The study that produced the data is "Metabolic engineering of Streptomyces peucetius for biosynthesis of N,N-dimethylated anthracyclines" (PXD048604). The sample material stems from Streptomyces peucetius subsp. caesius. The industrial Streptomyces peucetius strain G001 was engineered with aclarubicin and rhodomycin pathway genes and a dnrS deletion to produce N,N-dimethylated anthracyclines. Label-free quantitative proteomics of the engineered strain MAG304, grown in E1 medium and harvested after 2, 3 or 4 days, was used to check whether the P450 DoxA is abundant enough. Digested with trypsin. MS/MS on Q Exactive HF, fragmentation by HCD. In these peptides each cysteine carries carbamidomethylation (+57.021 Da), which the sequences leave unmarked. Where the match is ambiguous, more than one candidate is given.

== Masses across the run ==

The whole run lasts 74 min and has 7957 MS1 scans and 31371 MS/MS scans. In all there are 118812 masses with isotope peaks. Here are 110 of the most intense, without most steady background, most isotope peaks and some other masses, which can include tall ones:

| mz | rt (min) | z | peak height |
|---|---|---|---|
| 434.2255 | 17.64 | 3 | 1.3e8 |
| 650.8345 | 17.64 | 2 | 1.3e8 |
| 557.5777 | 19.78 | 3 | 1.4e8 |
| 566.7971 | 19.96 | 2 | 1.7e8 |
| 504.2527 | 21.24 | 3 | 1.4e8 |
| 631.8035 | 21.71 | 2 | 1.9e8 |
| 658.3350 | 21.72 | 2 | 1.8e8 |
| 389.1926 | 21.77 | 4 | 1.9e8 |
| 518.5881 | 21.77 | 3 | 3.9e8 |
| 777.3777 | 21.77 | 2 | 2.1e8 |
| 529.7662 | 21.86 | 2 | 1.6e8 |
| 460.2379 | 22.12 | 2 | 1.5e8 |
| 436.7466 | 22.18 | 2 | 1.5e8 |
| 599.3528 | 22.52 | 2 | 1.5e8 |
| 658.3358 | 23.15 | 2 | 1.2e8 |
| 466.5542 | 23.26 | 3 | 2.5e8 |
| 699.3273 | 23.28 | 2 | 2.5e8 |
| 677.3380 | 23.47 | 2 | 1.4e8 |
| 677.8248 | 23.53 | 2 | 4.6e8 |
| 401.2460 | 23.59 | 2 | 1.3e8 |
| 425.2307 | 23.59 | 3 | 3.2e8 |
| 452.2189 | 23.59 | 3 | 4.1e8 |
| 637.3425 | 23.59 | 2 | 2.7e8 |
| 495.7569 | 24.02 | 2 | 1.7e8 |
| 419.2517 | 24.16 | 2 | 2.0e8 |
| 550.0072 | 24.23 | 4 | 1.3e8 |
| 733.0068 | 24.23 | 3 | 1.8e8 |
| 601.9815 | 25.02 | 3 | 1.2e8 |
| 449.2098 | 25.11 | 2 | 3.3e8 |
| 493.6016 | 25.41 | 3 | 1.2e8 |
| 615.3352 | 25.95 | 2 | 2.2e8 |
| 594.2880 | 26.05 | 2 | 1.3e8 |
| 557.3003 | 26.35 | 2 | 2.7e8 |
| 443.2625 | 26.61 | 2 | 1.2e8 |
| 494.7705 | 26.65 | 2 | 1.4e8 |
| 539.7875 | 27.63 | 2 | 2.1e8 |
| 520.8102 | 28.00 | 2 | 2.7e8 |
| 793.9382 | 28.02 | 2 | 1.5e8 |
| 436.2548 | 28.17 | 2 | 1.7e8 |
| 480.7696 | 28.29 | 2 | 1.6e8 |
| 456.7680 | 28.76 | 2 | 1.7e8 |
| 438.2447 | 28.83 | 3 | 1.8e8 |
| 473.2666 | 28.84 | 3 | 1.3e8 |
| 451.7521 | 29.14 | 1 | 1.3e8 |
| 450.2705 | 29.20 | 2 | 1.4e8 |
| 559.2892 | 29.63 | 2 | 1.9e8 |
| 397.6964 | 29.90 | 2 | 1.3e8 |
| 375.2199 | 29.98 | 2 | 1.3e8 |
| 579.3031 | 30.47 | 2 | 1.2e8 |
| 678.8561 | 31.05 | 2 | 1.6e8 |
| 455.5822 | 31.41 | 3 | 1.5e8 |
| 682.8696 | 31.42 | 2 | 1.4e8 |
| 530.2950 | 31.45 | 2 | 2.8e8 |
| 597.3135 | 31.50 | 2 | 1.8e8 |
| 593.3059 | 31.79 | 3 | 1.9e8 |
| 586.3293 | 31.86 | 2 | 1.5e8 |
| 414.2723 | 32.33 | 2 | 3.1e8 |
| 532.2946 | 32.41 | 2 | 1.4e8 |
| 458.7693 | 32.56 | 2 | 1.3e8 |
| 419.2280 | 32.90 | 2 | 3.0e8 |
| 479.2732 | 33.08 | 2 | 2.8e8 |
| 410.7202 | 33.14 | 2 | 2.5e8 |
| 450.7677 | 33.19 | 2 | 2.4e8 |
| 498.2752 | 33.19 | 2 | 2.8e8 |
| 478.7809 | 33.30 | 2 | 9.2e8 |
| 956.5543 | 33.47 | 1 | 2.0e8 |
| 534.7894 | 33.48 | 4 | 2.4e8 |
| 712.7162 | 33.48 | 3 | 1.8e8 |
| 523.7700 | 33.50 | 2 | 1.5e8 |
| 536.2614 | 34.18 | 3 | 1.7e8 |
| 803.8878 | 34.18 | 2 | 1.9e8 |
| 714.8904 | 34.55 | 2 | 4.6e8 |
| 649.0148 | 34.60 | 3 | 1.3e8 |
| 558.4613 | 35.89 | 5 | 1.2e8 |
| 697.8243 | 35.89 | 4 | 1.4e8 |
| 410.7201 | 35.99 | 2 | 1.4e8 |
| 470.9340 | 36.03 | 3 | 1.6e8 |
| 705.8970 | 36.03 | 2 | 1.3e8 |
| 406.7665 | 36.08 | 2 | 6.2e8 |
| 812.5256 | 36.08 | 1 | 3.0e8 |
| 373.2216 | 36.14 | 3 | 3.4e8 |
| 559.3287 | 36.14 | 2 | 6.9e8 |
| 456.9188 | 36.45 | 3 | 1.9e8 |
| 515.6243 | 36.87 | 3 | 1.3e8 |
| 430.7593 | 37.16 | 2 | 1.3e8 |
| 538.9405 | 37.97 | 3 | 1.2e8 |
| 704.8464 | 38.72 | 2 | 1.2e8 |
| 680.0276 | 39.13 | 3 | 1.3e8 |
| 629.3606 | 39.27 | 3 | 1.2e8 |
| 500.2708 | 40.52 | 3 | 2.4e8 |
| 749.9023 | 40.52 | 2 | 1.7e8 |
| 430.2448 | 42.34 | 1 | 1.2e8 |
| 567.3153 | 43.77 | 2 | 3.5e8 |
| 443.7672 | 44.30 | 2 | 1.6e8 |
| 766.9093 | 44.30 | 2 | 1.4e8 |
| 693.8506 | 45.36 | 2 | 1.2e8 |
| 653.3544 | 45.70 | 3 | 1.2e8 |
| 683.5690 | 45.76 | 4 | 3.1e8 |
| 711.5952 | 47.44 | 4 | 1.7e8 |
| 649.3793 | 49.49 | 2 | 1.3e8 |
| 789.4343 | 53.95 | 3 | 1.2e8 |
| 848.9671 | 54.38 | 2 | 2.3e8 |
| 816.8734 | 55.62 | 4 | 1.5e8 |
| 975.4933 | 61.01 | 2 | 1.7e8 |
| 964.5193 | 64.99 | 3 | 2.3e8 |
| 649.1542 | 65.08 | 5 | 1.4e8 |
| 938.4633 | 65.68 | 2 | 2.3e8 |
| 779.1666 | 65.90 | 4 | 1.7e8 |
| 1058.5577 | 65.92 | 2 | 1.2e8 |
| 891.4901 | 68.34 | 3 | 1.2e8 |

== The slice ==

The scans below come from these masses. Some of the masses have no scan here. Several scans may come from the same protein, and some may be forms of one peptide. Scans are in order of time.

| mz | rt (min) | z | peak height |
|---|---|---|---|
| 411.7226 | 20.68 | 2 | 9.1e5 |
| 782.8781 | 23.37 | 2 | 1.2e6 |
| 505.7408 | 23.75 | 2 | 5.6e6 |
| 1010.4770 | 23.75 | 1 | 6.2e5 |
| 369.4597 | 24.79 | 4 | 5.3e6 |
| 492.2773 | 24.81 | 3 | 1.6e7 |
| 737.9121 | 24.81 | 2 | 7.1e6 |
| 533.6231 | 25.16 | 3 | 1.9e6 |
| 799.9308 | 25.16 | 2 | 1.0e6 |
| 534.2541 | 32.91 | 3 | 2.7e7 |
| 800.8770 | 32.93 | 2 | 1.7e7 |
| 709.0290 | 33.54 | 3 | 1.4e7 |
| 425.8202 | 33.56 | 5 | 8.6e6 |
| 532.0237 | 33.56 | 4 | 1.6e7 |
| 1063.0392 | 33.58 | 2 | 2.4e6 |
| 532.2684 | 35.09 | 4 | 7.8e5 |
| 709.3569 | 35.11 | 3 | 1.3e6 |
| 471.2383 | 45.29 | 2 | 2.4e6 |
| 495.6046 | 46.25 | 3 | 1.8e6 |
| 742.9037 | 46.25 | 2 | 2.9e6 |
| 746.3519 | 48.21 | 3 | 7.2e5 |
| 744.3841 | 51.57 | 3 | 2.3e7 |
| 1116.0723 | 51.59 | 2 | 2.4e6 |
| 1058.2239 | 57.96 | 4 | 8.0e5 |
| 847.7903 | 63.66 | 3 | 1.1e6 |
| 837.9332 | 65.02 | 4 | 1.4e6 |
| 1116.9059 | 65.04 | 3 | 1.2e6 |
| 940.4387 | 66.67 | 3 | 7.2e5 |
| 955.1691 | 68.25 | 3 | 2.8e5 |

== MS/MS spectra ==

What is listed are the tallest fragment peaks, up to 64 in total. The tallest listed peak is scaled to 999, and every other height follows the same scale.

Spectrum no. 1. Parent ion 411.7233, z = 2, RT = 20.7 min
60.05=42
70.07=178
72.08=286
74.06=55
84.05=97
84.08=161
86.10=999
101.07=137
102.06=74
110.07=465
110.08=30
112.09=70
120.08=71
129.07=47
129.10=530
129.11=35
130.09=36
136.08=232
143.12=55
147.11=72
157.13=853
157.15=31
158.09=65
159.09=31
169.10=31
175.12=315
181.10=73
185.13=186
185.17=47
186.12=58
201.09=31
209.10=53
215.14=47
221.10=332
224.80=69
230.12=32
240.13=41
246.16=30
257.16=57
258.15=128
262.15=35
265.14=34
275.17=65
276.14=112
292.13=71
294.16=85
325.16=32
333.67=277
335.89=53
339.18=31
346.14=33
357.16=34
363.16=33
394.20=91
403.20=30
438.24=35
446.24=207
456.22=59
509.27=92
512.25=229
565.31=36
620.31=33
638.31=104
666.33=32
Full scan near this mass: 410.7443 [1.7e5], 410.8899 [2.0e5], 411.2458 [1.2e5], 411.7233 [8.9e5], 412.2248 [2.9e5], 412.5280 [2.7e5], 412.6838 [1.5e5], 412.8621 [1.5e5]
Annotated peaks:
  147.11 y1 +K
  275.17 y2 +Q
  438.24 y3 +Y
  509.27 y4 +A
  638.31 y5 +E
  185.13 b2 +AL
  129.10 y1-H2O
  130.09 y1-NH3
  257.16 y2-H2O
  258.15 y2-NH3
  157.13 a2
  84.05 immonium E-H2O
  84.08 immonium K-NH3
  86.10 immonium L/I
  101.07 immonium Q
  102.06 immonium E
  136.08 immonium Y
Candidates, best first:
* ALEAYQK	99%

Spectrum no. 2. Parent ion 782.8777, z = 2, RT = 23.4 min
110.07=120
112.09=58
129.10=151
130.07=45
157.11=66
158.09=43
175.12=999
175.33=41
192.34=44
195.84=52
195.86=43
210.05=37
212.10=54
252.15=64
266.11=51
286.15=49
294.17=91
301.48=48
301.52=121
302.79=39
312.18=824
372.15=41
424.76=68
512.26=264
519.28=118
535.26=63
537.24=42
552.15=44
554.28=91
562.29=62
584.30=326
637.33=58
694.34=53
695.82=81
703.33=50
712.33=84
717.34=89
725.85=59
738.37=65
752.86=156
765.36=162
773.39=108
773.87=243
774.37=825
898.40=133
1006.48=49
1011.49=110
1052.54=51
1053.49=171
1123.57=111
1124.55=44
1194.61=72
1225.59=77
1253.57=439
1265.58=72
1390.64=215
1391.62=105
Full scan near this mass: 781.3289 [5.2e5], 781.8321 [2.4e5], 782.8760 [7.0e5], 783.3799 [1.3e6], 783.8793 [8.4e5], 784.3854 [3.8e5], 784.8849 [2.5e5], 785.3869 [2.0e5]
Annotated peaks:
  175.12 y1 +R
  312.18 y2 +H
  512.26 y4 +AE
  712.33 y6 +AE
  898.40 y8 +DA
  1011.49 y9 +L
  584.30 y10++ +R
  725.85 y13++ +PAD
  212.10 b2 +NP
  1053.49 b10
  1253.57 b12 +AE
  1390.64 b13 +H
  695.82 b13++
  157.11 y1-H2O
  158.09 y1-NH3
  294.17 y2-H2O
  1265.58 y11-NH3
  717.34 y13-NH3++
  266.11 b3-NH3
  537.24 b5-NH3
  1225.59 a12
  773.87 precursor-H2O++
  774.37 precursor-NH3++
  110.07 immonium H
  112.09 immonium R-NH3
Candidates, best first:
* NPADRLDAAEAEHR	99%

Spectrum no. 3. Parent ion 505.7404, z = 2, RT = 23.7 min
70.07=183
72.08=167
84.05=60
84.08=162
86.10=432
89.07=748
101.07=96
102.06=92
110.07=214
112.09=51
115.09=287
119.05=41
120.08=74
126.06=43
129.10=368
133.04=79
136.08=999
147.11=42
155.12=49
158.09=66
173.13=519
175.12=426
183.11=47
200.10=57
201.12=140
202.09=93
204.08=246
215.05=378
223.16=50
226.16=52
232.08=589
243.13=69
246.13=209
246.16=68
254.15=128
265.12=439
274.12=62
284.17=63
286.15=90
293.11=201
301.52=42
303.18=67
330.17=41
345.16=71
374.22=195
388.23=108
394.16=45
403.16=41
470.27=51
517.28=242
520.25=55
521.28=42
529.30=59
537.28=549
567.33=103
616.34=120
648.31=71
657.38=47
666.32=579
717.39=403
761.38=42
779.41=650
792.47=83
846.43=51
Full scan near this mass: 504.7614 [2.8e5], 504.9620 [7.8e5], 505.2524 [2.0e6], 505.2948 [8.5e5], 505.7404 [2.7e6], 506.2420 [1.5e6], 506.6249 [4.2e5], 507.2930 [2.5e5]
Annotated peaks:
  175.12 y1 +R
  303.18 y2 +Q
  374.22 y3 +A
  537.28 y4 +Y
  666.32 y5 +E
  779.41 y6 +L
  232.08 b2 +AC
  345.16 b3 +L
  158.09 y1-NH3
  286.15 y2-NH3
  520.25 y4-NH3
  648.31 y5-H2O
  204.08 a2
  200.10 internal AQ
  243.13 internal LE
  246.13 internal CL-CO
  265.12 internal EY-CO
  274.12 internal CL
  293.11 internal EY
  403.16 internal CLE
  84.05 immonium E-H2O
  86.10 immonium L/I
  101.07 immonium Q
  102.06 immonium E
  112.09 immonium R-NH3
  133.04 immonium C(cam)
  136.08 immonium Y
Candidates, best first:
* ACLEYAQR	99%

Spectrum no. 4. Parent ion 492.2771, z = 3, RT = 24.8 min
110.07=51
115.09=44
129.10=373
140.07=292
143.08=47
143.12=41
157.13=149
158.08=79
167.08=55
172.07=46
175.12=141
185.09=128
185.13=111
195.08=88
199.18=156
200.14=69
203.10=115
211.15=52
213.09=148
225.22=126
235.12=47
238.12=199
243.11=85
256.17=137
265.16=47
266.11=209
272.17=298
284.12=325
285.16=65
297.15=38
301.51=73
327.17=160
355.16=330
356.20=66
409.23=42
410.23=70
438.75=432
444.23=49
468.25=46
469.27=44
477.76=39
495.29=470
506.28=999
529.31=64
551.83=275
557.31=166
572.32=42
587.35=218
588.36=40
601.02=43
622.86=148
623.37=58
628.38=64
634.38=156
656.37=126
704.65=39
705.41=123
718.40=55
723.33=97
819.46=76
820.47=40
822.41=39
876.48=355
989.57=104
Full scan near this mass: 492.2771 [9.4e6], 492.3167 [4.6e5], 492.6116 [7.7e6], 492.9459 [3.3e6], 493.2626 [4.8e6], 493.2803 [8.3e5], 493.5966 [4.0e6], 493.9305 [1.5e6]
Annotated peaks:
  175.12 y1 +R
  272.17 y2 +P
  409.23 y3 +H
  506.28 y4 +P
  634.38 y5 +K
  705.41 y6 +A
  819.46 y7 +N
  410.23 y7++
  876.48 y8 +G
  438.75 y8++
  989.57 y9 +L
  495.29 y9++
  551.83 y10++ +L
  587.35 y11++ +A
  622.86 y12++ +A
  213.09 b2-H2O
  284.12 b3-H2O
  355.16 b4-H2O
  468.25 b5-H2O
  203.10 a2
  115.09 internal AA-CO
  143.08 internal AA
  157.13 internal AL-CO
  172.07 internal GN
  185.13 internal AL
  200.14 internal AK
  235.12 internal PH
  243.11 internal GNA
  256.17 internal AAL
  285.16 internal LGN
  356.20 internal LGNA
  110.07 immonium H
Candidates, best first:
* ETAALLGNAKPHPR	99%

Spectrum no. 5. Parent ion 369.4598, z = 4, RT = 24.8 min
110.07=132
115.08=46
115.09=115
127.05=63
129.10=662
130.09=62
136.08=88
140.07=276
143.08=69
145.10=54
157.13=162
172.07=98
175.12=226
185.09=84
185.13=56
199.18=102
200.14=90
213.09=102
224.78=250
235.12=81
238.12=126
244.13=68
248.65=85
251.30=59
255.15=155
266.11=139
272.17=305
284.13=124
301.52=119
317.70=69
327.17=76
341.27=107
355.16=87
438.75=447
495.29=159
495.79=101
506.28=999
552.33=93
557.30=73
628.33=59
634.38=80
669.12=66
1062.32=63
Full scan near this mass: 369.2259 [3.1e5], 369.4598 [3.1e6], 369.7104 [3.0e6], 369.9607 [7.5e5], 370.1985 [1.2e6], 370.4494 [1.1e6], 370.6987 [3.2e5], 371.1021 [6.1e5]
The same neutral mass as scan 4, at another charge and at about the same time. Recurring here: that scan's y1, y2, y4, y5, y8++ and y9++.
Annotated peaks:
  175.12 y1 +R
  272.17 y2 +P
  506.28 y4 +PH
  634.38 y5 +K
  317.70 y5++
  438.75 y8++ +GNA
  495.29 y9++ +L
  255.15 y2-NH3
  213.09 b2-H2O
  284.13 b3-H2O
  355.16 b4-H2O
  115.09 internal AA-CO
  143.08 internal AA
  172.07 internal GN
  200.14 internal AK
  235.12 internal PH
  244.13 internal TAA
  110.07 immonium H
Candidates, best first:
* ETAALLGNAKPHPR	90%

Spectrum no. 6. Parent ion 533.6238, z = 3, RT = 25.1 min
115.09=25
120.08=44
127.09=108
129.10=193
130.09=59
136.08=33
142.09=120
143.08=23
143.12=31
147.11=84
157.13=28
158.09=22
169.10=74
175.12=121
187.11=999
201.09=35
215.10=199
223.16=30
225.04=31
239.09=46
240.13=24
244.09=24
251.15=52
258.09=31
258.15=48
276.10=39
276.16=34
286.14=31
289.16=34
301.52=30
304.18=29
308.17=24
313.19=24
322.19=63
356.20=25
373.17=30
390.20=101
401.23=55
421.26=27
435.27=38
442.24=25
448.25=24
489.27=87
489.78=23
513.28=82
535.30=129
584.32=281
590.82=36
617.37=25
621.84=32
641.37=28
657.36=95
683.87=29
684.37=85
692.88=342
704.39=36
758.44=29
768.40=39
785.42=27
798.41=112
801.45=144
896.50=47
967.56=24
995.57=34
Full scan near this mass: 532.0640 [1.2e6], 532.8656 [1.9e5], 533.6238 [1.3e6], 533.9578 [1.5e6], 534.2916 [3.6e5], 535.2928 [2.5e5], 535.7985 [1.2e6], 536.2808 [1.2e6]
Annotated peaks:
  147.11 y1 +K
  276.16 y2 +E
  390.20 y3 +N
  489.27 y4 +V
  617.37 y5 +K
  704.39 y6 +S
  801.45 y7 +P
  401.23 y7++
  621.84 y11++
  657.36 y12++ +A
  692.88 y13++ +A
  215.10 b2 +DV
  286.14 b3 +A
  798.41 b8
  129.10 y1-H2O
  130.09 y1-NH3
  373.17 y3-NH3
  683.87 y13-H2O++
  684.37 y13-NH3++
  187.11 a2
  258.15 a3
  115.09 internal AA-CO
  143.08 internal AA
  244.09 internal NE
  313.19 internal PSK
  356.20 internal AAGR
  442.24 internal GRLD
Candidates, best first:
* DVAAGRLDPSKVNEK	99%

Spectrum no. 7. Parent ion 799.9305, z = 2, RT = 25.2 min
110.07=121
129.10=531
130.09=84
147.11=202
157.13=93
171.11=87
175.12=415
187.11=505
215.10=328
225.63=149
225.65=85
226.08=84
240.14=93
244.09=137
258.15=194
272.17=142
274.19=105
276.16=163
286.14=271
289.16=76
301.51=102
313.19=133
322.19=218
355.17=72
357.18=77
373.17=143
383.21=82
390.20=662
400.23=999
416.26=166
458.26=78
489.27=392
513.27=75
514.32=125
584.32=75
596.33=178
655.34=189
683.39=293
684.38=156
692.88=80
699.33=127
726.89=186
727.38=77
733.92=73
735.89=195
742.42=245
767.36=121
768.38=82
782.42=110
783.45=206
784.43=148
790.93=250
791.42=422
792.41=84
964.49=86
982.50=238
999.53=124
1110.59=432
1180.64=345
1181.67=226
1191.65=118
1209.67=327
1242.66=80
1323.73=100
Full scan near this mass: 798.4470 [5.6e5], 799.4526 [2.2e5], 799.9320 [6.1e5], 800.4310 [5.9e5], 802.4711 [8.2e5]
The same neutral mass as scan 6, in a different charge state and at about the same time. The peaks in common include that scan's b2, b3, y1, y2, y3, y4 and y13++.
Annotated peaks:
  147.11 y1 +K
  276.16 y2 +E
  390.20 y3 +N
  489.27 y4 +V
  1242.66 y11
  692.88 y13++ +AA
  742.42 y14++ +V
  215.10 b2 +DV
  286.14 b3 +A
  357.18 b4 +A
  683.39 b7 +GRL
  982.50 b10 +DPS
  1110.59 b11 +K
  1209.67 b12 +V
  1323.73 b13 +N
  726.89 b14++ +E
  129.10 y1-H2O
  130.09 y1-NH3
  373.17 y3-NH3
  783.45 y7-H2O
  784.43 y7-NH3
  584.32 y10-H2O++
  684.38 y13-NH3++
  964.49 b10-H2O
  1191.65 b12-H2O
  596.33 b12-H2O++
  187.11 a2
  258.15 a3
  1181.67 a12
  790.93 precursor-H2O++
  791.42 precursor-NH3++
  171.11 internal VA
  226.08 internal NE-H2O
  244.09 internal NE
  313.19 internal PSK
  655.34 internal PSKVNE
Candidates, best first:
* DVAAGRLDPSKVNEK	99%

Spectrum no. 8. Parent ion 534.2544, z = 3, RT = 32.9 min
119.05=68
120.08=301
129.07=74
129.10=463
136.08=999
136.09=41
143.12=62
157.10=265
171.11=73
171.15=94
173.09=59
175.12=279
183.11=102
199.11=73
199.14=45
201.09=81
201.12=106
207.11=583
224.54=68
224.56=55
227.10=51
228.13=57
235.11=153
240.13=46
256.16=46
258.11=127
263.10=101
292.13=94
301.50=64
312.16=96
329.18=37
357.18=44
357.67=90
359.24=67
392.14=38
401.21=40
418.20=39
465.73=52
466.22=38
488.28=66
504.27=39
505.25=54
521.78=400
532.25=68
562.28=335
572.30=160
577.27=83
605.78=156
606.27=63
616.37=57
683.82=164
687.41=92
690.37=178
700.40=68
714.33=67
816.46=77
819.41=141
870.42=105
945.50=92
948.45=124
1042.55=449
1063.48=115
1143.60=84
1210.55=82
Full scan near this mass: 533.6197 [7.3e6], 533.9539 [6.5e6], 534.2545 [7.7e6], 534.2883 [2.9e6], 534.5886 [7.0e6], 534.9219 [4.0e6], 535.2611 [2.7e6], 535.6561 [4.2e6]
Annotated peaks:
  175.12 y1 +R
  505.25 y4 +CAV
  562.28 y5 +G
  690.37 y6 +K
  819.41 y7 +E
  948.45 y8 +E
  1063.48 y9 +D
  532.25 y9++
  1210.55 y10 +F
  605.78 y10++
  683.82 y12++ +GV
  235.11 b2 +AY
  292.13 b3 +G
  401.21 y7-H2O++
  465.73 y8-H2O++
  466.22 y8-NH3++
  207.11 a2
  143.12 internal AV-CO
  171.11 internal AV
  263.10 internal FD
  120.08 immonium F
  136.08 immonium Y
Candidates, best first:
* AYGVFDEEKGCAVR	99%
Further peaks fit a co-eluting peptide: VGAEVTPEEAKELAR [z=3] - b2 157.10, b3 228.13, b4 357.18, y3 359.24, y4 488.28, y7 816.46, y8 945.50, y9 1042.55, y10 1143.60

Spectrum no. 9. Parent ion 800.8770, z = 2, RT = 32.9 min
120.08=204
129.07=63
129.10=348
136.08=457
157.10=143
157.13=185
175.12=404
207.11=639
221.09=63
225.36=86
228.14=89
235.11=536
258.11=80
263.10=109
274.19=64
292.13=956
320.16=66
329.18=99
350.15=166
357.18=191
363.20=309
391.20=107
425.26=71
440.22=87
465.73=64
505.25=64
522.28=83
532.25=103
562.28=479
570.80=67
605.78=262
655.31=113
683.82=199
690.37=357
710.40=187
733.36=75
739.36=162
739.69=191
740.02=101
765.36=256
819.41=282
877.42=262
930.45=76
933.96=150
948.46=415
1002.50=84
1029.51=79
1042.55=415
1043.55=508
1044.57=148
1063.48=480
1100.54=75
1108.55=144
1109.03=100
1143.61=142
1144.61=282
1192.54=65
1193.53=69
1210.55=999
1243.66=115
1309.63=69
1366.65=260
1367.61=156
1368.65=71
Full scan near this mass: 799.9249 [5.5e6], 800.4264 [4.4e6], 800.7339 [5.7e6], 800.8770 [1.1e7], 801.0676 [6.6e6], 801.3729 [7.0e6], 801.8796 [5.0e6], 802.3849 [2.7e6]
The same neutral mass as scan 8, at another charge and at about the same time. Recurring here: that scan's y6, y7, y8, y9, y9++, y10, y10++ and y12++.
Annotated peaks:
  175.12 y1 +R
  274.19 y2 +V
  505.25 y4 +CA
  562.28 y5 +G
  690.37 y6 +K
  819.41 y7 +E
  948.46 y8 +E
  1063.48 y9 +D
  532.25 y9++
  1210.55 y10 +F
  605.78 y10++
  1309.63 y11 +V
  655.31 y11++
  1366.65 y12 +G
  683.82 y12++
  765.36 y13++ +Y
  235.11 b2 +AY
  292.13 b3 +G
  391.20 b4 +V
  930.45 y8-H2O
  465.73 y8-H2O++
  1192.54 y10-H2O
  1193.53 y10-NH3
  207.11 a2
  363.20 a4
  129.10 internal GV-CO
  157.10 internal GV
  221.09 internal YG
  263.10 internal FD
  320.16 internal YGV
  120.08 immonium F
  136.08 immonium Y
Candidates, best first:
* AYGVFDEEKGCAVR	99%

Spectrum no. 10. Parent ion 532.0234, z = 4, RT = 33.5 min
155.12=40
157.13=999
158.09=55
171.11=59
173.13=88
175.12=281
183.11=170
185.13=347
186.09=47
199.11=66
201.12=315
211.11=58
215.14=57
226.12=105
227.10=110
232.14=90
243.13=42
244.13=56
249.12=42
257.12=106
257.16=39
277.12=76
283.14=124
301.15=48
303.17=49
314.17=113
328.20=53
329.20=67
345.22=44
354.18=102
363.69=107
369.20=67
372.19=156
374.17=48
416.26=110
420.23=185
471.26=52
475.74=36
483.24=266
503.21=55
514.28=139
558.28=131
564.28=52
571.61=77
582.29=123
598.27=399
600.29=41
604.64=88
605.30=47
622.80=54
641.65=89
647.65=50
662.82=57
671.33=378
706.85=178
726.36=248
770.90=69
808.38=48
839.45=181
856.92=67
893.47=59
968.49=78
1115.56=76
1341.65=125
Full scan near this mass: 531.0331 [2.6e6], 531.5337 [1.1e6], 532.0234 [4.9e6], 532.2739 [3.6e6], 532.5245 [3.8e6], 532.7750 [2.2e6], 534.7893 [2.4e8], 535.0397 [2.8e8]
Annotated peaks:
  175.12 y1 +R
  232.14 y2 +G
  369.20 y3 +H
  483.24 y4 +N
  598.27 y5 +D
  726.36 y6 +K
  363.69 y6++
  839.45 y7 +L
  420.23 y7++
  968.49 y8 +E
  1115.56 y9 +F
  558.28 y9++
  622.80 y10++ +E
  1341.65 y11 +P
  671.33 y11++
  706.85 y12++ +A
  770.90 y13++ +K
  856.92 y15++ +GD
  571.61 y15+++
  604.64 y16+++ +V
  647.65 y17+++ +E
  185.13 b2 +AI
  314.17 b3 +E
  158.09 y1-NH3
  475.74 y8-H2O++
  662.82 y11-NH3++
  157.13 a2
  199.11 internal PE-CO
  215.14 internal IE-CO
  227.10 internal PE
  243.13 internal IE
  244.13 internal DK
  249.12 internal EF-CO
  277.12 internal EF
  301.15 internal GDK
  372.19 internal GDKA
  374.17 internal PEF
  471.26 internal LKDN
  503.21 internal PEFE
Candidates, best first:
* AIEVGDKAPEFELKDNHGR	99%

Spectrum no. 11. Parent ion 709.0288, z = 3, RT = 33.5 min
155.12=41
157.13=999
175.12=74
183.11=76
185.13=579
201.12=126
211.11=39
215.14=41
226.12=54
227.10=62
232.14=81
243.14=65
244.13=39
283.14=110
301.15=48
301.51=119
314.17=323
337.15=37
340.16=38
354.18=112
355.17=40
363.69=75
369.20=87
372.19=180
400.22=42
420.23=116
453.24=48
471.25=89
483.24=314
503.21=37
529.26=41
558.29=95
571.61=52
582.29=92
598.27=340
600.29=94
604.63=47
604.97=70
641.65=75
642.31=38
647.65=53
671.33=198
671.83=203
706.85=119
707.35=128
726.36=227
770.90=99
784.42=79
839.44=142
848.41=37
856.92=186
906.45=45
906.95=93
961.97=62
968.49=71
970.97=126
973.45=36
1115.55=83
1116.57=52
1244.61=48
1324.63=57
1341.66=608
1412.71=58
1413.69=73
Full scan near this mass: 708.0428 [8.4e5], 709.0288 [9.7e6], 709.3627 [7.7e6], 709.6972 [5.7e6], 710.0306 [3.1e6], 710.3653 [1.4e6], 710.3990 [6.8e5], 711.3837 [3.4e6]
The same neutral mass as scan 10, at another charge and at about the same time. The peaks in common include that scan's y9, y9++, y11, y11++, y12++, y13++, y15++ and y17+++.
Annotated peaks:
  175.12 y1 +R
  232.14 y2 +G
  369.20 y3 +H
  483.24 y4 +N
  598.27 y5 +D
  726.36 y6 +K
  363.69 y6++
  839.44 y7 +L
  420.23 y7++
  968.49 y8 +E
  1115.55 y9 +F
  558.29 y9++
  1244.61 y10 +E
  1341.66 y11 +P
  671.33 y11++
  1412.71 y12 +A
  706.85 y12++
  770.90 y13++ +K
  856.92 y15++ +GD
  906.45 y16++ +V
  970.97 y17++ +E
  647.65 y17+++
  185.13 b2 +AI
  314.17 b3 +E
  784.42 b8
  355.17 y6-NH3++
  1324.63 y11-NH3
  848.41 y15-NH3++
  961.97 y17-H2O++
  157.13 a2
  215.14 internal IE-CO
  227.10 internal PE
  243.14 internal IE
  244.13 internal DK
  301.15 internal GDK
  372.19 internal GDKA
  400.22 internal VGDK
  471.25 internal LKDN
  503.21 internal PEFE
  671.83 y11++ 13C
  707.35 y12++ 13C
  906.95 y16++ 13C
Candidates, best first:
* AIEVGDKAPEFELKDNHGR	99%

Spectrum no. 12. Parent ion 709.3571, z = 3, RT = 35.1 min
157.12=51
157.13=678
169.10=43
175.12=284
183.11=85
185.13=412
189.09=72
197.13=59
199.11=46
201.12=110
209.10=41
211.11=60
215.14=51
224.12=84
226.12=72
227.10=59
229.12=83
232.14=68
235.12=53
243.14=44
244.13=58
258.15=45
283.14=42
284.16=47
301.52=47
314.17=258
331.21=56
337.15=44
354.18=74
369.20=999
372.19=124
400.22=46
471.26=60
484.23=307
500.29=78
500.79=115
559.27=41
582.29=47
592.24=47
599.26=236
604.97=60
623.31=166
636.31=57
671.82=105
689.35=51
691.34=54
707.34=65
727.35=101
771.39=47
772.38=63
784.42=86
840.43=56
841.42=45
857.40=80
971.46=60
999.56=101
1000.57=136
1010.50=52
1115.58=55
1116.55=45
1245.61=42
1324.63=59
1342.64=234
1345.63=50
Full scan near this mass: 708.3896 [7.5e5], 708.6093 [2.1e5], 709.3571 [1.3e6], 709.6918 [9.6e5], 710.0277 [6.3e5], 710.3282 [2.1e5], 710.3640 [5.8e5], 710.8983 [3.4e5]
Compared with scan 11, the neutral mass is about 0.98 Da heavier. Shared peaks include that scan's b2, b3, b8, y1, y2 and y3. Moved by the same mass: that scan's y4 to 484.23, y5 to 599.26, y6 to 727.35, y7 to 840.43, y9 to 1116.55.
Annotated peaks:
  175.12 y1 +R
  232.14 y2 +G
  369.20 y3 +H
  484.23 y4 +N(+0.98)
  599.26 y5 +D
  727.35 y6 +K
  840.43 y7 +L
  1116.55 y9 +FE
  1342.64 y11 +PE
  671.82 y11++
  707.34 y12++ +A
  771.39 y13++ +K
  857.40 y15++ +GD
  604.97 y16+++ +V
  971.46 y17++ +E
  185.13 b2 +AI
  314.17 b3 +E
  784.42 b8
  1324.63 y11-H2O
  157.13 a2
  169.10 internal AP
  199.11 internal PE-CO
  201.12 internal EV-CO
  211.11 internal EV-H2O
  215.14 internal IE-CO
  227.10 internal PE
  229.12 internal EV
  243.14 internal IE
  244.13 internal DK
  372.19 internal GDKA
  400.22 internal VGDK
Candidates, best first:
* AIEVGDKAPEFELKDN(+0.98)HGR	99%

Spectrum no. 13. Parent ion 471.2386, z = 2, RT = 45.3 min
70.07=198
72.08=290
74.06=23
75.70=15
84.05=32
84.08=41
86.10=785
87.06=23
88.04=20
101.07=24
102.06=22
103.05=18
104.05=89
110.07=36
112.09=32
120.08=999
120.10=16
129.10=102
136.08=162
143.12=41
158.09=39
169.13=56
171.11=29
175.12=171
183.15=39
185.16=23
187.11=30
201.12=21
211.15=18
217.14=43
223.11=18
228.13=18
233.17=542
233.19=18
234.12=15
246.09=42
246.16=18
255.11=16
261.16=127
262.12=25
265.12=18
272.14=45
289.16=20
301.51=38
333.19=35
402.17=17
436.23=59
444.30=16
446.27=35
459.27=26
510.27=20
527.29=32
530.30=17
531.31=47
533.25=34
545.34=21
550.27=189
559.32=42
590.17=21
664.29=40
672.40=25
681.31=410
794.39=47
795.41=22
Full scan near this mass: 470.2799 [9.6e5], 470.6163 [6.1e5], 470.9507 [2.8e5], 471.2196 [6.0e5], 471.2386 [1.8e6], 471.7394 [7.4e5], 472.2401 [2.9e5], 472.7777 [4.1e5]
Annotated peaks:
  175.12 y1 +R
  289.16 y2 +N
  436.23 y3 +F
  550.27 y4 +N
  681.31 y5 +M
  261.16 b2 +FL
  158.09 y1-NH3
  272.14 y2-NH3
  533.25 y4-NH3
  664.29 y5-NH3
  233.17 a2
  234.12 internal NF-CO
  246.09 internal MN
  262.12 internal NF
  86.10 immonium L/I
  87.06 immonium N
  104.05 immonium M
  112.09 immonium R-NH3
  120.08 immonium F
Candidates, best first:
* FLMNFNR	99%
Further peaks fit a co-eluting peptide: NKGVQPLLDAVVR [z=3] - y4 444.30, b5 527.29, y5 559.32, y6 672.40

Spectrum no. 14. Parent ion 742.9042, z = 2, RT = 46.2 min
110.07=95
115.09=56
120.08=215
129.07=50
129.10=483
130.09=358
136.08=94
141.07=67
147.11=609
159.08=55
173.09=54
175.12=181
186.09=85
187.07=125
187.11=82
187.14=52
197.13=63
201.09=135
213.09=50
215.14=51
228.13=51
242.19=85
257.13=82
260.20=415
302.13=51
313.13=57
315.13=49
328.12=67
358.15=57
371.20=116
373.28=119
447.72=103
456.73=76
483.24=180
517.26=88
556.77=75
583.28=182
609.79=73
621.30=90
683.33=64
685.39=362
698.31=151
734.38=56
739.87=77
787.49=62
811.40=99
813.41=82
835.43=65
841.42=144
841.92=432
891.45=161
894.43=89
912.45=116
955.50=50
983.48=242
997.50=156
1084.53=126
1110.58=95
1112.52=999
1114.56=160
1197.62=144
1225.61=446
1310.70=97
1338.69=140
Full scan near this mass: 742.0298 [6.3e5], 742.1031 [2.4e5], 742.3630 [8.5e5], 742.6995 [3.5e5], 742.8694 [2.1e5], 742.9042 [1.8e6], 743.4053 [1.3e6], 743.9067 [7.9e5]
Annotated peaks:
  147.11 y1 +K
  260.20 y2 +I
  373.28 y3 +I
  787.49 y7
  685.39 y12++
  371.20 b3 +DVR
  583.28 b5 +PD
  698.31 b6 +D
  811.40 b7 +L
  912.45 b8 +T
  456.73 b8++
  983.48 b9 +A
  1112.52 b10 +E
  556.77 b10++
  1225.61 b11 +I
  1338.69 b12 +I
  129.10 y1-H2O
  130.09 y1-NH3
  242.19 y2-H2O
  894.43 b8-H2O
  447.72 b8-H2O++
  483.24 b9-H2O++
  187.11 a2
  1084.53 a10
  1197.62 a11
  1310.70 a12
  734.38 precursor-NH3++
  173.09 internal TA
  187.14 internal LT-CO
  197.13 internal LT-H2O
  201.09 internal AE
  213.09 internal PD
  215.14 internal LT
  302.13 internal TAE
  328.12 internal PDD
Candidates, best first:
* DVRPDDLTAEIIK	99%

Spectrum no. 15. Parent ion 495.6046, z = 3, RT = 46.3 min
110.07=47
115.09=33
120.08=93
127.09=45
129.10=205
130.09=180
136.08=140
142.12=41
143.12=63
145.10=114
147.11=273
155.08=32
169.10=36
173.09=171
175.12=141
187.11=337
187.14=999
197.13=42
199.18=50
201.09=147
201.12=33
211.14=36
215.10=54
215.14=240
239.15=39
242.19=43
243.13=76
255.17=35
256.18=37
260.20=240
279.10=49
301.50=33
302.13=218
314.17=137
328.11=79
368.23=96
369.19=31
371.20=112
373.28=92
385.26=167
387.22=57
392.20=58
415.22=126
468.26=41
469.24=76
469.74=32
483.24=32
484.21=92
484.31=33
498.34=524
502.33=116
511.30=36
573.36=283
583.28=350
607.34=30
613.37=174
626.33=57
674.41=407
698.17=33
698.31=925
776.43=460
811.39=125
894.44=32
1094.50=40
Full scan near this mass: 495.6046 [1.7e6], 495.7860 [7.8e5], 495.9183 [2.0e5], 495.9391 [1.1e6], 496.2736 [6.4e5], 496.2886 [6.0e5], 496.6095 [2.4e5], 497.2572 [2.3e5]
Same neutral mass as scan 14, at another charge and at about the same time. Recurring here: that scan's b3, b5, b6, b7, y1, y2 and y3.
Annotated peaks:
  147.11 y1 +K
  260.20 y2 +I
  373.28 y3 +I
  187.14 y3++
  502.33 y4 +E
  573.36 y5 +A
  674.41 y6 +T
  215.10 b2 +DV
  371.20 b3 +R
  468.26 b4 +P
  583.28 b5 +D
  698.31 b6 +D
  811.39 b7 +L
  129.10 y1-H2O
  130.09 y1-NH3
  242.19 y2-H2O
  484.31 y4-H2O
  483.24 b9-H2O++
  187.11 a2
  145.10 internal TA-CO
  155.08 internal TA-H2O
  173.09 internal TA
  201.09 internal AE
  243.13 internal EI
  256.18 internal VR
  302.13 internal TAE
  314.17 internal AEI
  328.11 internal PDD
  369.19 internal RPD
  415.22 internal LTAE
  484.21 internal RPDD
Candidates, best first:
* DVRPDDLTAEIIK	99%
Further peaks fit a co-eluting peptide: TLYDIPLR [z=2] - y1 175.12, b2 215.14, y3 385.26, y4 498.34, y5 613.37, y6 776.43

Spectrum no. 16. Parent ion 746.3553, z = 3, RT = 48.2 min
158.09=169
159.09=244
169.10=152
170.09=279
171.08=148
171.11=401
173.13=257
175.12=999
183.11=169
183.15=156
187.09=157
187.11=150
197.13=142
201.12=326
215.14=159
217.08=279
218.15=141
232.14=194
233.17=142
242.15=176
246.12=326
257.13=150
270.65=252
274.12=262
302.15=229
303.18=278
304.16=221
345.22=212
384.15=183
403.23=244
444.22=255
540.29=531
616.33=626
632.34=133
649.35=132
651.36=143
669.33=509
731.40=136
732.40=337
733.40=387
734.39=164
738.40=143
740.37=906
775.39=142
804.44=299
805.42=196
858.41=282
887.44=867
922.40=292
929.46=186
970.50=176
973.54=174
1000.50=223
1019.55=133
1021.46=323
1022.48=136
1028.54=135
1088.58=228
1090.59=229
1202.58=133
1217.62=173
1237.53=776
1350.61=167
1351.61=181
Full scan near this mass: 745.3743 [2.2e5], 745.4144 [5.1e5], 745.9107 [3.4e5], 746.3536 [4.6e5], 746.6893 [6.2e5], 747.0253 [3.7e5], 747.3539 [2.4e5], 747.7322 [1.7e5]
Annotated peaks:
  175.12 y1 +R
  304.16 y2 +E
  403.23 y3 +V
  540.29 y4 +H
  270.65 y4++
  669.33 y5 +E
  740.37 y6 +A
  887.44 y7 +F
  444.22 y7++
  1000.50 y8 +L
  1202.58 y10 +SD
  929.46 y16++
  217.08 b2 +TD
  922.40 b8
  1237.53 b11 +LSD
  1350.61 b12 +L
  158.09 y1-NH3
  173.13 internal SL-CO
  183.11 internal SL-H2O
  201.12 internal SL
  1351.61 b12 13C
Candidates, best first:
* TDYPRDSSLSDLFAEHVER	99%

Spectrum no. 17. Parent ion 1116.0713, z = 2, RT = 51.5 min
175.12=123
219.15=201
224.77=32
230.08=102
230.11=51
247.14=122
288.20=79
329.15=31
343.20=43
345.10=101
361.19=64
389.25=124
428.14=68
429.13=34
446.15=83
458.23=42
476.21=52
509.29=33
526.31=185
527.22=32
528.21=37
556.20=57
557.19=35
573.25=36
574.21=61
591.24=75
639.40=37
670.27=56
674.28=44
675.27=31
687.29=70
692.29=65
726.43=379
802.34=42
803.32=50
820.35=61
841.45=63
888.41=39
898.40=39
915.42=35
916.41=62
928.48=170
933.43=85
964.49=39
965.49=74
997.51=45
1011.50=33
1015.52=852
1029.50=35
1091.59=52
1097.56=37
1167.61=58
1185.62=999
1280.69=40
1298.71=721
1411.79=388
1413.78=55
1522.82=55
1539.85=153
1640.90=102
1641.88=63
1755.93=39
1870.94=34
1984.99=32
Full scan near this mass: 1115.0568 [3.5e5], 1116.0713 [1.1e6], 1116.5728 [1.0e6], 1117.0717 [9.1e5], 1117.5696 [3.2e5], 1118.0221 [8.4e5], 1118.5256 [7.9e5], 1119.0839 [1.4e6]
Annotated peaks:
  175.12 y1 +R
  288.20 y2 +L
  389.25 y3 +T
  526.31 y4 +H
  639.40 y5 +I
  726.43 y6 +S
  841.45 y7 +D
  928.48 y8 +S
  1015.52 y9 +S
  1185.62 y11 +AV
  1298.71 y12 +L
  1411.79 y13 +L
  1539.85 y14 +Q
  1640.90 y15 +T
  1755.93 y16 +D
  1870.94 y17 +D
  1984.99 y18 +N
  247.14 b2 +FV
  361.19 b3 +N
  476.21 b4 +D
  591.24 b5 +D
  692.29 b6 +T
  820.35 b7 +Q
  933.43 b8 +L
  509.29 y4-NH3
  997.51 y9-H2O
  1097.56 y10-NH3
  1167.61 y11-H2O
  1280.69 y12-H2O
  1522.82 y14-NH3
  574.21 b5-NH3
  674.28 b6-H2O
  675.27 b6-NH3
  802.34 b7-H2O
  803.32 b7-NH3
  915.42 b8-H2O
  916.41 b8-NH3
  1029.50 b9-NH3
  219.15 a2
  230.08 internal ND
  230.11 internal TQ
  329.15 internal VND
  343.20 internal TQL
  345.10 internal NDD
  446.15 internal NDDT
  458.23 internal DTQL
Candidates, best first:
* FVNDDTQLLAVSSDSIHTLR	99%

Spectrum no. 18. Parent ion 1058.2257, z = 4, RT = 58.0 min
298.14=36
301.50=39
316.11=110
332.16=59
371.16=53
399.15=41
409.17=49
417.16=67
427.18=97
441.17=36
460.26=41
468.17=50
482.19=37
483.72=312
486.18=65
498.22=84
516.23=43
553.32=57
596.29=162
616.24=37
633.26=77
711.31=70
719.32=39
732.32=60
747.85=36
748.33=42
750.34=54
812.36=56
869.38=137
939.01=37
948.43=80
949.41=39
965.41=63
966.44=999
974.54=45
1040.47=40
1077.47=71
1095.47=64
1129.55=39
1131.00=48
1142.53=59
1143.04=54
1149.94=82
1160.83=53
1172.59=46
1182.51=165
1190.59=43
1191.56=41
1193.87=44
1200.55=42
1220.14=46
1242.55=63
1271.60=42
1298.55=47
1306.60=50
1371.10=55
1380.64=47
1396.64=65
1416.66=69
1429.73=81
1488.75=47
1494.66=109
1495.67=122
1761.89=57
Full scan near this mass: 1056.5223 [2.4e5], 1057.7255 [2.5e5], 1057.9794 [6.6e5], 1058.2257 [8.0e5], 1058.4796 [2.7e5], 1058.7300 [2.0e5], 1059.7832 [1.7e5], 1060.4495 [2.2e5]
Annotated peaks:
  596.29 y6
  711.31 y7 +D
  812.36 y8 +T
  869.38 y9 +G
  966.44 y10 +P
  483.72 y10++
  1095.47 y11 +E
  1182.51 y12 +S
  1396.64 y14 +TL
  316.11 b3 +DAE
  417.16 b4 +T
  750.34 b7 +SFV
  1298.55 b36+++
  948.43 y10-H2O
  949.41 y10-NH3
  1077.47 y11-H2O
  1494.66 y15-NH3
  1191.56 y23-NH3++
  399.15 b4-H2O
  486.18 b5-H2O
  633.26 b6-H2O
  732.32 b7-H2O
  371.16 internal SEPG
  1495.67 y15-NH3 13C
Candidates, best first:
* DAETSFVETGSEYHFEN(+0.98)GRLFIADDTLSEPGTDSSSSTK picked at isotope +2	85%
* other	15%

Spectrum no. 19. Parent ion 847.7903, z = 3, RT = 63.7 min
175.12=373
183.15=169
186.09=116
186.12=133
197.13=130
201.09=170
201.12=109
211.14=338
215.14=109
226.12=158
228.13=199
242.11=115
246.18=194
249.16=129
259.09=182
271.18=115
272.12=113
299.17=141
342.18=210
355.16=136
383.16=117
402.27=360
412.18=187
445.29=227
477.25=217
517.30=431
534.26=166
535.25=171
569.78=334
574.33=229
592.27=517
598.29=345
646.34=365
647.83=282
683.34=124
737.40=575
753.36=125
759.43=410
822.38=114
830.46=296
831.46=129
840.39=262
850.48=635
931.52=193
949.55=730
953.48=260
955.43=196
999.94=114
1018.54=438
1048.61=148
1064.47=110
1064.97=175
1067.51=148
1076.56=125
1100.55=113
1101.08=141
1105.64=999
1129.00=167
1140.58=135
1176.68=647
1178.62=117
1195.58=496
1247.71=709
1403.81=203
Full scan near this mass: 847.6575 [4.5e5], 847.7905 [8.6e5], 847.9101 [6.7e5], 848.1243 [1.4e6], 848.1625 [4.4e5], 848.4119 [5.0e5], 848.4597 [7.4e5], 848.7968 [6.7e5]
Annotated peaks:
  175.12 y1 +R
  445.29 y4 +AAK
  574.33 y5 +E
  737.40 y6 +Y
  850.48 y7 +L
  949.55 y8 +V
  1048.61 y9 +V
  1105.64 y10 +G
  1176.68 y11 +A
  1247.71 y12 +A
  1403.81 y14 +GV
  211.14 b2 +IP
  342.18 b3 +M
  753.36 b8
  840.39 b9 +S
  953.48 b10 +L
  1067.51 b11 +N
  1195.58 b13 +AG
  822.38 b9-H2O
  183.15 a2
  186.09 internal NA
  201.09 internal AE
  201.12 internal SL
  228.13 internal LN
  271.18 internal AAK
  272.12 internal EAA
  299.17 internal LNA
  412.18 internal PGGAE
Candidates, best first:
* IPMPGGAESLNAGVAAGVVLYEAAKR	70%
* PIMPGGAESLNAGVAAGVVLYEAAKR	25%
The peaks leave doubt about the order of one residue pair.

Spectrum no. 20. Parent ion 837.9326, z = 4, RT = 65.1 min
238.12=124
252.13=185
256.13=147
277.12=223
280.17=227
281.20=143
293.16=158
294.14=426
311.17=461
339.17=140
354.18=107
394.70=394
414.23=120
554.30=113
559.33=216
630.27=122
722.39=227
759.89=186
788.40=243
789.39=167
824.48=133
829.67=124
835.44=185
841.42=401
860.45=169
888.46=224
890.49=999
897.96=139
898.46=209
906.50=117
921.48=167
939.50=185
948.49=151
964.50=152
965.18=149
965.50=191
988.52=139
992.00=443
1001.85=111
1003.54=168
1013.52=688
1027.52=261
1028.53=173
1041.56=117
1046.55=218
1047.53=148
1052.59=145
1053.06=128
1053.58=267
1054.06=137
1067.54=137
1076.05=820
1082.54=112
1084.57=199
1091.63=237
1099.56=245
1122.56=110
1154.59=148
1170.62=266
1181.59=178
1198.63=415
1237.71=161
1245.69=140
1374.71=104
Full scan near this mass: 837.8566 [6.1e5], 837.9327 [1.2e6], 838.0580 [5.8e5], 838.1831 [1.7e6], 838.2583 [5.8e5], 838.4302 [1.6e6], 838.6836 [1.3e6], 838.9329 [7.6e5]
Annotated peaks:
  559.33 y4
  280.17 y4++
  788.40 y6 +ND
  394.70 y6++
  759.89 y12++
  841.42 y13++ +Y
  897.96 y14++ +L
  948.49 y15++ +T
  992.00 y16++ +S
  1027.52 y17++ +A
  1076.05 y18++ +P
  921.48 y24+++
  964.50 y25+++ +E
  1013.52 y26+++ +F
  1046.55 y27+++ +V
  311.17 b3 +NPV
  1099.56 b10
  1198.63 b11 +V
  965.50 b18++
  1067.54 y18-NH3++
  293.16 b3-H2O
  294.14 b3-NH3
  1082.54 b10-NH3
  1181.59 b11-NH3
  1084.57 b20-H2O++
  1170.62 a11
  238.12 internal PAS-H2O
  256.13 internal PAS
  277.12 internal FE
  898.46 y14++ 13C
Candidates, best first:
* NPVFEALRDGVPASTLYVQQFIDNDERVR	99%

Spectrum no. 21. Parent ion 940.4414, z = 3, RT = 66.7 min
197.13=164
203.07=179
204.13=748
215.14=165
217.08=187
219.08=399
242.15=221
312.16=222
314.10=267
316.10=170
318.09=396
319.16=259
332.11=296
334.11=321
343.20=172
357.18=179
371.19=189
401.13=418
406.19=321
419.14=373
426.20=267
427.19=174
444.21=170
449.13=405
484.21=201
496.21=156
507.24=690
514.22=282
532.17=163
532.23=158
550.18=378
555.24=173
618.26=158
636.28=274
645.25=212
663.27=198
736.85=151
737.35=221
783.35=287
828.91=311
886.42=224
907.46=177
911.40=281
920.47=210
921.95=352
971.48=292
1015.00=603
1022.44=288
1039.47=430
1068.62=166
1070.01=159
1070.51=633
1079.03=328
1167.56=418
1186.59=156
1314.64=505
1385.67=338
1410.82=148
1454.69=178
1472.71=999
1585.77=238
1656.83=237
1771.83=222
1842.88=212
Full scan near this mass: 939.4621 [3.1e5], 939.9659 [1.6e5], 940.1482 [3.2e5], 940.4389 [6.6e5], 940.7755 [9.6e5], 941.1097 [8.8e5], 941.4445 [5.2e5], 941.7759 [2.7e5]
Annotated peaks:
  204.13 y2 +GK
  319.16 y3 +D
  406.19 y4 +S
  507.24 y5 +T
  636.28 y6 +E
  783.35 y7 +F
  911.40 y8 +Q
  1039.47 y9 +Q
  1167.56 y10 +K
  1314.64 y11 +F
  1385.67 y12 +A
  1472.71 y13 +S
  736.85 y13++
  1585.77 y14 +I
  1656.83 y15 +A
  828.91 y15++
  1771.83 y16 +D
  886.42 y16++
  1842.88 y17 +A
  921.95 y17++
  971.48 y18++ +V
  1015.00 y19++ +S
  1079.03 y20++ +Q
  219.08 b2 +MS
  334.11 b3 +D
  449.13 b4 +D
  550.18 b5 +T
  663.27 b6 +L
  618.26 y6-H2O
  1022.44 y9-NH3
  1454.69 y13-H2O
  1070.01 y20-H2O++
  1070.51 y20-NH3++
  316.10 b3-H2O
  532.17 b5-H2O
  645.25 b6-H2O
  197.13 internal TL-H2O
  203.07 internal SD
  215.14 internal TL
  217.08 internal DT
  242.15 internal LQ
  314.10 internal DDT-H2O
  318.09 internal SDD
  332.11 internal DDT
  343.20 internal TLQ
  357.18 internal VADA
  371.19 internal ADAI
  419.14 internal SDDT
  737.35 y13++ 13C
Candidates, best first:
* MSDDTLQSVADAISAFKQQFETSDGK	99%

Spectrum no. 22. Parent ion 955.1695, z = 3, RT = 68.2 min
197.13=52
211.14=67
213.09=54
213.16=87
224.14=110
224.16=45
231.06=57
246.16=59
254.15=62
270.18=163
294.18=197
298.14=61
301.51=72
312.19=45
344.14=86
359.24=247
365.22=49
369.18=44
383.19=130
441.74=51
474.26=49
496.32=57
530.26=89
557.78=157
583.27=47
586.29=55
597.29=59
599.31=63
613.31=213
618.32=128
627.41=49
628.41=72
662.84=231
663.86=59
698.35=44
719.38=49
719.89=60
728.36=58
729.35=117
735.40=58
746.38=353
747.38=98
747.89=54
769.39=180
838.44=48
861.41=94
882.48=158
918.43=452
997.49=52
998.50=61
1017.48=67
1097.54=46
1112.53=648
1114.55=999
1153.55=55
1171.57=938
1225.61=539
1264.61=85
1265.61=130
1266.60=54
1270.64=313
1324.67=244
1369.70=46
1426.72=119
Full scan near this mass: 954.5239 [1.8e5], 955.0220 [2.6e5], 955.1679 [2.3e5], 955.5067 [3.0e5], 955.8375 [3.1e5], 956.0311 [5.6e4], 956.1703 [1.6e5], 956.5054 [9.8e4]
Annotated peaks:
  246.16 y2 +AR
  359.24 y3 +I
  474.26 y4 +D
  618.32 y6 +GS
  746.38 y7 +Q
  861.41 y8 +D
  918.43 y9 +G
  1114.55 y11 +PV
  557.78 y11++
  1171.57 y12 +G
  586.29 y12++
  1270.64 y13 +V
  1369.70 y14 +V
  1426.72 y15 +G
  530.26 b5
  698.35 b7 +PA
  769.39 b8 +A
  882.48 b9 +I
  997.49 b10 +D
  1112.53 b11 +D
  1225.61 b12 +I
  1324.67 b13 +V
  728.36 y7-H2O
  729.35 y7-NH3
  1097.54 y11-NH3
  1153.55 y12-H2O
  197.13 internal PV
  213.09 internal DP
  213.16 internal IV
  231.06 internal DD
  254.15 internal VGP
  270.18 internal VLG
  344.14 internal IDD
  369.18 internal PVGD
  583.27 internal PAAIDD
  998.50 b10 13C
Candidates, best first:
* FPGLDPAAIDDIVLGVVGPVGDQGSDIAR	98%

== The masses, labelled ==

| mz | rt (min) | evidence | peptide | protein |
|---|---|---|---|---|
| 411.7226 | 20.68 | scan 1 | ALEAYQK | rlmB |
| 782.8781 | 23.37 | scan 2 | NPADRLDAAEAEHR | - |
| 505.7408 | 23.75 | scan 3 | ACLEYAQR | Isoprenyl transferase (A0ABY6I7S5) |
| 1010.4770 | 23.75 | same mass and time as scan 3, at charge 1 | ACLEYAQR | Isoprenyl transferase (A0ABY6I7S5) |
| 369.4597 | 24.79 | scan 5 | ETAALLGNAKPHPR | - |
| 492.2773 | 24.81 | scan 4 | ETAALLGNAKPHPR | - |
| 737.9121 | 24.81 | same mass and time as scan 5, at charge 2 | ETAALLGNAKPHPR | - |
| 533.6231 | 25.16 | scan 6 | DVAAGRLDPSKVNEK | Isoprenyl transferase (A0ABY6I7S5) |
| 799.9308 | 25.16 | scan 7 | DVAAGRLDPSKVNEK | Isoprenyl transferase (A0ABY6I7S5) |
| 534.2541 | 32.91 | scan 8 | AYGVFDEEKGCAVR | Peroxiredoxin (A0ABY6I4K8) |
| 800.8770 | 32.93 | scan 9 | AYGVFDEEKGCAVR | Peroxiredoxin (A0ABY6I4K8) |
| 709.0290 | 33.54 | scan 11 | AIEVGDKAPEFELKDNHGR | Peroxiredoxin (A0ABY6I4K8) |
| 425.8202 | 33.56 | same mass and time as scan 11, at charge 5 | AIEVGDKAPEFELKDNHGR | Peroxiredoxin (A0ABY6I4K8) |
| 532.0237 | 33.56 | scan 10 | AIEVGDKAPEFELKDNHGR | Peroxiredoxin (A0ABY6I4K8) |
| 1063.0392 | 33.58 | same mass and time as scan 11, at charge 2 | AIEVGDKAPEFELKDNHGR | Peroxiredoxin (A0ABY6I4K8) |
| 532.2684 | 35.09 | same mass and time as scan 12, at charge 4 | AIEVGDKAPEFELKDN(+0.98)HGR | Peroxiredoxin (A0ABY6I4K8) |
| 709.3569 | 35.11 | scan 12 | AIEVGDKAPEFELKDN(+0.98)HGR | Peroxiredoxin (A0ABY6I4K8) |
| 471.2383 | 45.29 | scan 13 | FLMNFNR | Isoprenyl transferase (A0ABY6I7S5) |
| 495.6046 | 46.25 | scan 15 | DVRPDDLTAEIIK | - |
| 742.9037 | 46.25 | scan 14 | DVRPDDLTAEIIK | - |
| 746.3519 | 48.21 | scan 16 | TDYPRDSSLSDLFAEHVER | - |
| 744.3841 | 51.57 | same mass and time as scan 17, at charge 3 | FVNDDTQLLAVSSDSIHTLR | Peroxiredoxin (A0ABY6I4K8) |
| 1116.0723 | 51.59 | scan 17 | FVNDDTQLLAVSSDSIHTLR | Peroxiredoxin (A0ABY6I4K8) |
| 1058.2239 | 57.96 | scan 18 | DAETSFVETGSEYHFEN(+0.98)GRLFIADDTLSEPGTDSSSSTK picked at isotope +2 | - |
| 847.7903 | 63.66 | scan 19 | IPMPGGAESLNAGVAAGVVLYEAAKR (uncertain) | rlmB, if the peptide is right |
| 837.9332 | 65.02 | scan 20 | NPVFEALRDGVPASTLYVQQFIDNDERVR | rlmB |
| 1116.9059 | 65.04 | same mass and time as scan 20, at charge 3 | NPVFEALRDGVPASTLYVQQFIDNDERVR | rlmB |
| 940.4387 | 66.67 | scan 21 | MSDDTLQSVADAISAFKQQFETSDGK | - |
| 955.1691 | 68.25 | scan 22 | FPGLDPAAIDDIVLGVVGPVGDQGSDIAR | - |

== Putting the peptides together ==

- Scans 1 and 20: 2 peptides of 23S rRNA (Guanosine(2251)-2'-O)-methyltransferase RlmB (rlmB, A0ABY6IAR7). These scans cover residues 79-107 and 232-238 of its 316 residues. Scan 19 may belong here too.
- Scans 3, 6, 7 and 13: 3 peptides of Isoprenyl transferase (OGH68_11390, A0ABY6I7S5). These scans cover residues 101-107, 178-192 and 249-256 of its 281 residues.
- Scans 8, 9, 10, 11, 12 and 17: 3 peptides of Peroxiredoxin (OGH68_10705, A0ABY6I4K8). These scans cover residues 2-20, 60-79 and 104-117 of its 152 residues.